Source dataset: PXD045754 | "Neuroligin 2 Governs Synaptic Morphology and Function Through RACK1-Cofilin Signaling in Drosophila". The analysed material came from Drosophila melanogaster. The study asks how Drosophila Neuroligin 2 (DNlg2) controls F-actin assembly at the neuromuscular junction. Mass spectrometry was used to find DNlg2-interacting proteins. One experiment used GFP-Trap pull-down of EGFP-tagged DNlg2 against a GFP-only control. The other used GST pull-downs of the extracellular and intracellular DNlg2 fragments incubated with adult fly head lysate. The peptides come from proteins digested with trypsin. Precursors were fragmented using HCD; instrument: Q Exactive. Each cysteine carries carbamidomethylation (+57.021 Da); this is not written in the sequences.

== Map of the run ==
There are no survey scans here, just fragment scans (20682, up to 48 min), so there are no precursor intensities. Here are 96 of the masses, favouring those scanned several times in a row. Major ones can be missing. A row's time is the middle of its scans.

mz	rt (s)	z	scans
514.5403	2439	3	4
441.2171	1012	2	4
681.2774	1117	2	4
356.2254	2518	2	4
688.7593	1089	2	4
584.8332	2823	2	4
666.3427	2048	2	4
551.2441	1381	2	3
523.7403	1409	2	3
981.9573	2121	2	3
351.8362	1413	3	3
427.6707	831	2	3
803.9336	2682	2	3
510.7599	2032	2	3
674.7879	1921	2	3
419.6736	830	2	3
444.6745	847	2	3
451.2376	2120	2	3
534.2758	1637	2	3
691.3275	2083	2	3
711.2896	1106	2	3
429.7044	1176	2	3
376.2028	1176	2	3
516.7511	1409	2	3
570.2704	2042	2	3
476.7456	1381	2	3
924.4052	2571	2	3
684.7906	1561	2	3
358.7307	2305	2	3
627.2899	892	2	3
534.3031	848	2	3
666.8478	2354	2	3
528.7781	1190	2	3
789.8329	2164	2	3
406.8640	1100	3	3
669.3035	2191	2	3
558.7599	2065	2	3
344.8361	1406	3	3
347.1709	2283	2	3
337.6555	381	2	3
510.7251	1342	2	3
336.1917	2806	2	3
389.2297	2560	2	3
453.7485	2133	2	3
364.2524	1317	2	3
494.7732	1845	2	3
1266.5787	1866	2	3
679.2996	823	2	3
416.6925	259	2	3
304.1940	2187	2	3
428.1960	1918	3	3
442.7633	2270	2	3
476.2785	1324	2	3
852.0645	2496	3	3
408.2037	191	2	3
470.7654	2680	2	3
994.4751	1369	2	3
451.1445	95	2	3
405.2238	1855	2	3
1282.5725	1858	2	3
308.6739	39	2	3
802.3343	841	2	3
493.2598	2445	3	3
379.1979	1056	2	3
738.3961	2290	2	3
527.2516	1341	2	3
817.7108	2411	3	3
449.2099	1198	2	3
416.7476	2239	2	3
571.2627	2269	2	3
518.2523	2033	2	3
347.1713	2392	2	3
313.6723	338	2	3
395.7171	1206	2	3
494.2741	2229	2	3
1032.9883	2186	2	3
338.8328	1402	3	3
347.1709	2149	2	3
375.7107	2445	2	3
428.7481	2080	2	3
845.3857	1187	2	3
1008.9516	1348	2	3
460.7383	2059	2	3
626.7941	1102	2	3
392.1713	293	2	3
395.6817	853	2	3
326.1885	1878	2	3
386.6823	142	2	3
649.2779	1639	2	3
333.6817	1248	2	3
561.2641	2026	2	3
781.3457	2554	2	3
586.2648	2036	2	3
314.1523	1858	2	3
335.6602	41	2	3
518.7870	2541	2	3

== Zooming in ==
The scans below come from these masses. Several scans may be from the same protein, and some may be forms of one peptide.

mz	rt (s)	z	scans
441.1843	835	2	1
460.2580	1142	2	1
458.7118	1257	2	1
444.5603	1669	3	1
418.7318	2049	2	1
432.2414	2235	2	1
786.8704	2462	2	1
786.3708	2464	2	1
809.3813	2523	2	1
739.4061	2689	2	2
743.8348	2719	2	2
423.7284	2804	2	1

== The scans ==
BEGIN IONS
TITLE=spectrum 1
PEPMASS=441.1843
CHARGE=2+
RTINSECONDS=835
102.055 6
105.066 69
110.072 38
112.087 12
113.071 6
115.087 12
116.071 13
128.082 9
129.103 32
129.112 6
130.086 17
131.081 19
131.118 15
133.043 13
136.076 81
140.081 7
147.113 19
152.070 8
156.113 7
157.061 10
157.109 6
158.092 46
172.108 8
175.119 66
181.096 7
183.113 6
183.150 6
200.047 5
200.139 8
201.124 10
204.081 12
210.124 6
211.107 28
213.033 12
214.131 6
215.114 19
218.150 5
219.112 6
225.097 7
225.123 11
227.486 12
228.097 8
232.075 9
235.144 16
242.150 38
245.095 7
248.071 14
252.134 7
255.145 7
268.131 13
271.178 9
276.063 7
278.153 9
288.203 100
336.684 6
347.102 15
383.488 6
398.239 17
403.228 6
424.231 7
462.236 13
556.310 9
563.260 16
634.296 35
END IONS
Top candidate: SCACDIR (confident, 99%)
From: Protein Obscurin (Obsc, A8DYP0)
Peak labels: 175.119 (y_1 +R) | 288.203 (y_2 +I) | 403.228 (y_3 +D) | 563.260 (y_4 +C) | 634.296 (y_5 +A) | 248.071 (b_2 +SC) | 157.109 (y_1-H2O) | 158.092 (y_1-NH3) | 271.178 (y_2-NH3) | 347.102 (ACD internal) | 112.087 (imm(R-NH3)) | 129.112 (imm(R)) | 133.043 (imm(C(cam)))

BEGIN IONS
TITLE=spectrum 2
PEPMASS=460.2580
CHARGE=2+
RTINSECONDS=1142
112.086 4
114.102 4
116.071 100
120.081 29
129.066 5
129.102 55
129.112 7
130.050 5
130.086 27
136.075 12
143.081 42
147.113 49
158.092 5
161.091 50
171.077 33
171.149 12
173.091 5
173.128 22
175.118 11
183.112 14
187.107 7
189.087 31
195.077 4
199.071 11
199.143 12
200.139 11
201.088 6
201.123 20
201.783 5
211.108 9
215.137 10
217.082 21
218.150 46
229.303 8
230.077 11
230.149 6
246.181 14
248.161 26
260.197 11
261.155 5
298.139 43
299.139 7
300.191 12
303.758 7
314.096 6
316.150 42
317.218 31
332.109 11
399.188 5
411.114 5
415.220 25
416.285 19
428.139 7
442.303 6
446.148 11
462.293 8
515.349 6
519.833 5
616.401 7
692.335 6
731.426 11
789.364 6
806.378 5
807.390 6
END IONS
Top candidate: STDTVVVAK (confident, 99%)
From: Protein Obscurin (Obsc, A8DYP0)
Peak labels: 147.113 (y_1 +K) | 218.150 (y_2 +A) | 317.218 (y_3 +V) | 416.285 (y_4 +V) | 515.349 (y_5 +V) | 616.401 (y_6 +T) | 731.426 (y_7 +D) | 189.087 (b_2 +ST) | 129.102 (y_1-H2O) | 130.086 (y_1-NH3) | 200.139 (y_2-H2O) | 201.123 (y_2-NH3) | 300.191 (y_3-NH3) | 171.077 (b_2-H2O) | 161.091 (a_2) | 298.139 (DTV-H2O internal) | 316.150 (DTV internal) | 415.220 (DTVV internal)

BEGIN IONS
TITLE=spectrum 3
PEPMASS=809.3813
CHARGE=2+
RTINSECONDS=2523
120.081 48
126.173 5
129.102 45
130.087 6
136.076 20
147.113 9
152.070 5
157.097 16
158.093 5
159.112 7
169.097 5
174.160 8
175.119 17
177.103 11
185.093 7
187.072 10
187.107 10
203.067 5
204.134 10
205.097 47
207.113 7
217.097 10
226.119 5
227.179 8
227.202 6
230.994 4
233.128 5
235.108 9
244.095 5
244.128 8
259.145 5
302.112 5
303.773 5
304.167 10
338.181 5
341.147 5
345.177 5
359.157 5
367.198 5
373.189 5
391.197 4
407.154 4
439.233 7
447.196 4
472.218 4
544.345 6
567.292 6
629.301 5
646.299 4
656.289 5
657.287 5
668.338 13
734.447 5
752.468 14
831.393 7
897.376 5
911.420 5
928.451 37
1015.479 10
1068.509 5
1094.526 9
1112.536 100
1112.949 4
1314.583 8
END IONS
Top candidate: FGVSDPSPYTQTYR (confident, 99%)
From: Protein Obscurin (Obsc, A8DYP0)
Peak labels: 175.119 (y_1 +R) | 338.181 (y_2 +Y) | 439.233 (y_3 +T) | 567.292 (y_4 +Q) | 668.338 (y_5 +T) | 831.393 (y_6 +Y) | 928.451 (y_7 +P) | 1015.479 (y_8 +S) | 1112.536 (y_9 +P) | 1314.583 (y_11 +SD) | 205.097 (b_2 +FG) | 304.167 (b_3 +V) | 391.197 (b_4 +S) | 158.093 (y_1-NH3) | 911.420 (y_7-NH3) | 1094.526 (y_9-H2O) | 373.189 (b_4-H2O) | 177.103 (a_2) | 129.102 (GV-CO internal) | 157.097 (GV internal) | 159.112 (VS-CO internal) | 169.097 (VS-H2O internal) | 185.093 (PS internal) | 187.107 (VS internal) | 203.067 (SD internal) | 226.119 (GVS-H2O internal) | 244.128 (GVS internal) | 359.157 (GVSD internal) | 120.081 (imm(F)) | 136.076 (imm(Y))

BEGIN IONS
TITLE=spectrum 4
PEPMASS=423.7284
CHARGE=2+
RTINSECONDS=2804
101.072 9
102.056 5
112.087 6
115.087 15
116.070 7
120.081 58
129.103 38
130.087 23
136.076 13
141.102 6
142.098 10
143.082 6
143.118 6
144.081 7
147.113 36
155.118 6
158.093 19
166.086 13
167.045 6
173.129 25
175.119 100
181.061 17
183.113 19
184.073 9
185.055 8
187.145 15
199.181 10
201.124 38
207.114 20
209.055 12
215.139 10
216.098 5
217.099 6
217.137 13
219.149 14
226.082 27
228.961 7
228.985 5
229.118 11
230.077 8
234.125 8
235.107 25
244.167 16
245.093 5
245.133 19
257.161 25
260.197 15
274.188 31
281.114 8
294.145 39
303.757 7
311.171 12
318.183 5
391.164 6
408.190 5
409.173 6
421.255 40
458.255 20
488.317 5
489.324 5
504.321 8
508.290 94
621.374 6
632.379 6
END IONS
Top candidate: [Gln->pyro-Glu]-QNISFVR (confident, 99%)
From: Protein Obscurin (Obsc, A8DYP0)
Peak labels: 175.119 (y_1 +R) | 274.188 (y_2 +V) | 421.255 (y_3 +F) | 508.290 (y_4 +S) | 621.374 (y_5 +I) | 226.082 (b_2 +[Gln->pyro-Glu]-QN) | 158.093 (y_1-NH3) | 257.161 (y_2-NH3) | 209.055 (b_2-NH3) | 408.190 (b_4-H2O) | 409.173 (b_4-NH3) | 311.171 (a_3) | 101.072 (imm(Q)) | 112.087 (imm(R-NH3)) | 120.081 (imm(F))

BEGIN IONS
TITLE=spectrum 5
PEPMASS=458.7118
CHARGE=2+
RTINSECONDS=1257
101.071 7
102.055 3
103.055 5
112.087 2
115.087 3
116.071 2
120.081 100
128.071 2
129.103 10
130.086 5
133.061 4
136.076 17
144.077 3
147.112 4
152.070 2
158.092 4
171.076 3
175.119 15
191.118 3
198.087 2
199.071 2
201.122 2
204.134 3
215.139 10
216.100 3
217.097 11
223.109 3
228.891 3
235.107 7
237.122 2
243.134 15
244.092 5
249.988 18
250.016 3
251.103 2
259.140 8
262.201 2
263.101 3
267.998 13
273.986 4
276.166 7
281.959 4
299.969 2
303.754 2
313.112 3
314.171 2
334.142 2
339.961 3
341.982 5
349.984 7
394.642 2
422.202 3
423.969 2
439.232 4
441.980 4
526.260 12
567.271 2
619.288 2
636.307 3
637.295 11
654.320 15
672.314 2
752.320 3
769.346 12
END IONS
Top candidate: FDQSYTR (confident, 99%)
From: Protein Obscurin (Obsc, A8DYP0)
Peak labels: 175.119 (y_1 +R) | 276.166 (y_2 +T) | 439.232 (y_3 +Y) | 526.260 (y_4 +S) | 654.320 (y_5 +Q) | 769.346 (y_6 +D) | 263.101 (b_2 +FD) | 158.092 (y_1-NH3) | 259.140 (y_2-NH3) | 422.202 (y_3-NH3) | 636.307 (y_5-H2O) | 637.295 (y_5-NH3) | 752.320 (y_6-NH3) | 235.107 (a_2) | 198.087 (QS-H2O internal) | 216.100 (QS internal) | 223.109 (SY-CO internal) | 244.092 (DQ internal) | 251.103 (SY internal) | 101.071 (imm(Q)) | 112.087 (imm(R-NH3)) | 120.081 (imm(F)) | 136.076 (imm(Y))

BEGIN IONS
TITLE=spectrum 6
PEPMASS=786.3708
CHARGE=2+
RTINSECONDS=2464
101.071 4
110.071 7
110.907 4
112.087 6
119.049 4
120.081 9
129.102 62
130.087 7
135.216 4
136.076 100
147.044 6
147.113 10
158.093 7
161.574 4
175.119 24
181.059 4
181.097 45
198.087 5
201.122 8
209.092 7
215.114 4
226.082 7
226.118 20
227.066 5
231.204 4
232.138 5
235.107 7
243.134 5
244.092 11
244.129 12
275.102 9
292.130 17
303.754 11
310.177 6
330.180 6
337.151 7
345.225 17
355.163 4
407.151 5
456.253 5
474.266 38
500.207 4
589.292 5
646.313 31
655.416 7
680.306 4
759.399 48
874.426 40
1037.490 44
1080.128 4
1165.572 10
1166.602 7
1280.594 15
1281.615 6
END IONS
Top candidate: YQDKYDIGDELGR (confident, 99%)
From: Protein Obscurin (Obsc, A8DYP0)
Peak labels: 175.119 (y_1 +R) | 232.138 (y_2 +G) | 345.225 (y_3 +L) | 474.266 (y_4 +E) | 589.292 (y_5 +D) | 646.313 (y_6 +G) | 759.399 (y_7 +I) | 874.426 (y_8 +D) | 1037.490 (y_9 +Y) | 1165.572 (y_10 +K) | 1280.594 (y_11 +D) | 292.130 (b_2 +YQ) | 407.151 (b_3 +D) | 158.093 (y_1-NH3) | 215.114 (y_2-NH3) | 456.253 (y_4-H2O) | 275.102 (b_2-NH3) | 680.306 (b_5-H2O) | 243.134 (EL internal) | 244.092 (QD internal) | 244.129 (DK internal) | 101.071 (imm(Q)) | 112.087 (imm(R-NH3)) | 136.076 (imm(Y))

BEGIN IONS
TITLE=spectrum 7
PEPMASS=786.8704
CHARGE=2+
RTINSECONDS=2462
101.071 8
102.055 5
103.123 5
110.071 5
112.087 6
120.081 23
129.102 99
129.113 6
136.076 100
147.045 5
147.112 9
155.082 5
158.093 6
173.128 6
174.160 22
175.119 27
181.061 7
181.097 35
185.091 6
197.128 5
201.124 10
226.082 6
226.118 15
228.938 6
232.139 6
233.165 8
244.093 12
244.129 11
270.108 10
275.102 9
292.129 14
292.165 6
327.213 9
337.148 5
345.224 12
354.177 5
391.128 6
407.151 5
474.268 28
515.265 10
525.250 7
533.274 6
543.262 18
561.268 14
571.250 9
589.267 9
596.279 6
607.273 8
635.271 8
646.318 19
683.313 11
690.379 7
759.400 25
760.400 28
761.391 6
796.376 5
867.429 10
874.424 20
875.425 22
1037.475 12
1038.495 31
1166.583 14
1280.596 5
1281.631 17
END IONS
Top candidate: YQDKYDIGDELGR at M+1 (confident, 99%)
From: Protein Obscurin (Obsc, A8DYP0)
Peak labels: 175.119 (y_1 +R) | 232.139 (y_2 +G) | 345.224 (y_3 +L) | 474.268 (y_4 +E) | 646.318 (y_6 +GD) | 759.400 (y_7 +I) | 874.424 (y_8 +D) | 1037.475 (y_9 +Y) | 1280.596 (y_11 +DK) | 292.129 (b_2 +YQ) | 407.151 (b_3 +D) | 158.093 (y_1-NH3) | 327.213 (y_3-H2O) | 275.102 (b_2-NH3) | 101.071 (imm(Q)) | 102.055 (imm(E)) | 112.087 (imm(R-NH3)) | 129.113 (imm(R)) | 136.076 (imm(Y)) | 760.400 (y_7 isotope) | 875.425 (y_8 isotope)

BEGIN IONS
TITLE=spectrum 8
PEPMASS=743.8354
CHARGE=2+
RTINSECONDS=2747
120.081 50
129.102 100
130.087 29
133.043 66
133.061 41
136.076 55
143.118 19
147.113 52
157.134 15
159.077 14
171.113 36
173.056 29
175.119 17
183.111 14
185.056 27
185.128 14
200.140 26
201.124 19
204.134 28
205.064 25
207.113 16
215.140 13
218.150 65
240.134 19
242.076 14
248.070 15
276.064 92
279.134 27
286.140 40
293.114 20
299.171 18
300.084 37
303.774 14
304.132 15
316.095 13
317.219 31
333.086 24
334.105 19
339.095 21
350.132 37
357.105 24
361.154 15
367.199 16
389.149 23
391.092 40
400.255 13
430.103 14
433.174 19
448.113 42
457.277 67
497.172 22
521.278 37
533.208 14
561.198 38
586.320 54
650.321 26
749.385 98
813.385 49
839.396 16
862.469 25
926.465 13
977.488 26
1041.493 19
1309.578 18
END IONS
Top candidate: IGDCDIYEGM[Oxidation]VAK (fairly confident, 90%)
From: Protein Obscurin (Obsc, A8DYP0)
Peak labels: 147.113 (y_1 +K) | 218.150 (y_2 +A) | 317.219 (y_3 +V) | 521.278 (y_5 +GM[Oxidation]) | 650.321 (y_6 +E) | 813.385 (y_7 +Y) | 926.465 (y_8 +I) | 1041.493 (y_9 +D) | 171.113 (b_2 +IG) | 286.140 (b_3 +D) | 561.198 (b_5 +CD) | 129.102 (y_1-H2O) | 130.087 (y_1-NH3) | 200.140 (y_2-H2O) | 201.124 (y_2-NH3) | 400.255 (y_4-CH4SO) | 457.277 (y_5-CH4SO) | 586.320 (y_6-CH4SO) | 749.385 (y_7-CH4SO) | 862.469 (y_8-CH4SO) | 977.488 (y_9-CH4SO) | 1309.578 (y_12-CH4SO) | 143.118 (a_2) | 304.132 (GM[Oxidation]V internal) | 316.095 (EGM[Oxidation]-H2O internal) | 333.086 (GDC internal) | 334.105 (EGM[Oxidation] internal) | 350.132 (YEG internal) | 389.149 (CDI internal) | 391.092 (DCD internal) | 433.174 (EGM[Oxidation]V internal) | 448.113 (GDCD internal) | 497.172 (YEGM[Oxidation] internal) | 133.043 (imm(C(cam))) | 136.076 (imm(Y))

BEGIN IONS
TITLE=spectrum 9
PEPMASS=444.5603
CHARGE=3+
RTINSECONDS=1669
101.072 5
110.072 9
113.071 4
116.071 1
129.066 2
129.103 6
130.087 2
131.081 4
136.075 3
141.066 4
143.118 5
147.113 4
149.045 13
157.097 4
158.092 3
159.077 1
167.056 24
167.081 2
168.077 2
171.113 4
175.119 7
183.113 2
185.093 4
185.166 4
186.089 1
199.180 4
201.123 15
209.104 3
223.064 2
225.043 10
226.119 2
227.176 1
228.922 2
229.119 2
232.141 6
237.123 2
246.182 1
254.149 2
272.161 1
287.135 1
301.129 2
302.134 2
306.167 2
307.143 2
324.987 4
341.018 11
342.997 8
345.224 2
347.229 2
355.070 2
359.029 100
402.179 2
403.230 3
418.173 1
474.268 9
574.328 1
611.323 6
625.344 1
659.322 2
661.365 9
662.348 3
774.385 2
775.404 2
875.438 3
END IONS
Top candidate: GTQGITYHAVER (confident, 99%)
From: Protein Obscurin (Obsc, A8DYP0)
Peak labels: 175.119 (y_1 +R) | 403.230 (y_3 +VE) | 474.268 (y_4 +A) | 611.323 (y_5 +H) | 306.167 (y_5²⁺) | 774.385 (y_6 +Y) | 875.438 (y_7 +T) | 159.077 (b_2 +GT) | 287.135 (b_3 +Q) | 158.092 (y_1-NH3) | 141.066 (b_2-H2O) | 131.081 (a_2) | 101.072 (imm(Q)) | 110.072 (imm(H)) | 136.075 (imm(Y))

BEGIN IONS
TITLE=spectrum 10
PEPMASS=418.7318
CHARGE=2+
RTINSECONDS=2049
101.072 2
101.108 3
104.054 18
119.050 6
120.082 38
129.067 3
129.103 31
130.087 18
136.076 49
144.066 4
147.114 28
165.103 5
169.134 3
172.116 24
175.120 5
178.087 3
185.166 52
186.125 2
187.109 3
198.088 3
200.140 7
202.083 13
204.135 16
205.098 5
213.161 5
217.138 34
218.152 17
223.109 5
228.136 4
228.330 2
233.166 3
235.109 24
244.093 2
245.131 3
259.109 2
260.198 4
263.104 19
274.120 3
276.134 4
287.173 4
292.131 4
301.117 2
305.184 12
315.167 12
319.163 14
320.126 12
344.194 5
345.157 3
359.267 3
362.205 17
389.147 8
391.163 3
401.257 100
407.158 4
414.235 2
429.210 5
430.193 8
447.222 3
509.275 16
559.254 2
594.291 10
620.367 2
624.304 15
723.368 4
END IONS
Top candidate: LVDFGSAK (fairly confident, 90%)
From: Protein Obscurin (Obsc, A8DYP0)
Peak labels: 147.114 (y_1 +K) | 218.152 (y_2 +A) | 305.184 (y_3 +S) | 362.205 (y_4 +G) | 509.275 (y_5 +F) | 624.304 (y_6 +D) | 723.368 (y_7 +V) | 213.161 (b_2 +LV) | 129.103 (y_1-H2O) | 130.087 (y_1-NH3) | 200.140 (y_2-H2O) | 287.173 (y_3-H2O) | 344.194 (y_4-H2O) | 185.166 (a_2) | 274.120 (FGS-H2O internal) | 292.131 (FGS internal) | 320.126 (DFG internal) | 407.158 (DFGS internal) | 101.108 (imm(K)) | 120.082 (imm(F))

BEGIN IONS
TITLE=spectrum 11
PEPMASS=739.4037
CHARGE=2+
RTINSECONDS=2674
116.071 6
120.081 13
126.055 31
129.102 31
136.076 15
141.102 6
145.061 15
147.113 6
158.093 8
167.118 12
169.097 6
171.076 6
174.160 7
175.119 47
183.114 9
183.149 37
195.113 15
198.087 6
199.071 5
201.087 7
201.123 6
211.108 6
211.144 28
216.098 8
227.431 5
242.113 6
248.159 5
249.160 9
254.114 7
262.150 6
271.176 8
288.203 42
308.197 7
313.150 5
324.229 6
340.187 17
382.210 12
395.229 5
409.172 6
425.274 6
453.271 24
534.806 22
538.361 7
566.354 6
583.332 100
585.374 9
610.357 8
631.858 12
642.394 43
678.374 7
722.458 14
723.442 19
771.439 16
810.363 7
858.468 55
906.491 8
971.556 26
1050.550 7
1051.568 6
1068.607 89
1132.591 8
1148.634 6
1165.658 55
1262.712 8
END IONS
Top candidate: SGAPPPLSEGPIISR (confident, 99%)
From: Protein Obscurin (Obsc, A8DYP0)
Peak labels: 175.119 (y_1 +R) | 262.150 (y_2 +S) | 585.374 (y_5 +PII) | 642.394 (y_6 +G) | 771.439 (y_7 +E) | 858.468 (y_8 +S) | 971.556 (y_9 +L) | 1068.607 (y_10 +P) | 534.806 (y_10²⁺) | 1165.658 (y_11 +P) | 583.332 (y_11²⁺) | 1262.712 (y_12 +P) | 631.858 (y_12²⁺) | 145.061 (b_2 +SG) | 216.098 (b_3 +A) | 313.150 (b_4 +P) | 158.093 (y_1-NH3) | 1148.634 (y_11-NH3) | 198.087 (b_3-H2O) | 141.102 (AP-CO internal) | 167.118 (PP-CO internal) | 169.097 (AP internal) | 183.114 (LS-H2O internal) | 183.149 (PL-CO internal) | 195.113 (PP internal) | 201.123 (LS internal) | 211.144 (PL internal) | 308.197 (PPL internal) | 324.229 (PII internal) | 395.229 (PPLS internal)

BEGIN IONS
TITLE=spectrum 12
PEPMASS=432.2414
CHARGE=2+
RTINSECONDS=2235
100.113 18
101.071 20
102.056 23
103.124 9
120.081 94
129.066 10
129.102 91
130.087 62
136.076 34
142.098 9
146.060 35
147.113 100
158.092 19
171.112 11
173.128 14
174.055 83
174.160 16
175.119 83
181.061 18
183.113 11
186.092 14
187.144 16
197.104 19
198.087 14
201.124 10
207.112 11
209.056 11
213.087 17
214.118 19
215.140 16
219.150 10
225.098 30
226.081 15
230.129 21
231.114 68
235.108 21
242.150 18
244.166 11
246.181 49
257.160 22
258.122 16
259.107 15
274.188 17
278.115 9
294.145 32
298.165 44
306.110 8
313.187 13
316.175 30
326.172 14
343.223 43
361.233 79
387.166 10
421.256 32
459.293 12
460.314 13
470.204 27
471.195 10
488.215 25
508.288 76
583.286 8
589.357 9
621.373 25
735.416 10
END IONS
Compared with scan 4, the neutral mass is about 17.03 Da heavier. The peaks in common include that scan's y_1, y_2, y_3, y_4 and y_5.
Top candidate: QNISFVR (confident, 99%)
From: Protein Obscurin (Obsc, A8DYP0)
Peak labels: 175.119 (y_1 +R) | 274.188 (y_2 +V) | 421.256 (y_3 +F) | 508.288 (y_4 +S) | 621.373 (y_5 +I) | 735.416 (y_6 +N) | 158.092 (y_1-NH3) | 257.160 (y_2-NH3) | 225.098 (b_2-H2O) | 226.081 (b_2-NH3) | 101.071 (a_1) | 120.081 (imm(F))

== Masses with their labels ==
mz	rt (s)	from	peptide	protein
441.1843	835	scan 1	SCACDIR	Obsc
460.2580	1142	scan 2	STDTVVVAK	Obsc
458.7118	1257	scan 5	FDQSYTR	Obsc
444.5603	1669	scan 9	GTQGITYHAVER	Obsc
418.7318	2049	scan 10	LVDFGSAK	Obsc
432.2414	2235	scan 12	QNISFVR	Obsc
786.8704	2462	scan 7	YQDKYDIGDELGR at M+1	Obsc
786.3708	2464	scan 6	YQDKYDIGDELGR	Obsc
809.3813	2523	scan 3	FGVSDPSPYTQTYR	Obsc
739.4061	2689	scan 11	SGAPPPLSEGPIISR	Obsc
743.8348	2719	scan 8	IGDCDIYEGM[Oxidation]VAK	Obsc
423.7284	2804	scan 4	[Gln->pyro-Glu]-QNISFVR	Obsc

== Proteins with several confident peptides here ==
- Scans 1, 2, 3, 4, 5, 6, 7, 8, 9, 10, 11 and 12: 10 peptides of Protein Obscurin (Obsc, A8DYP0). These scans cover residues 2723-2735, 2830-2844, 2889-2895, 2913-2926, 3019-3025, 3182-3206, 3918-3926, 4036-4043 and 4104-4110 of its 4218 residues.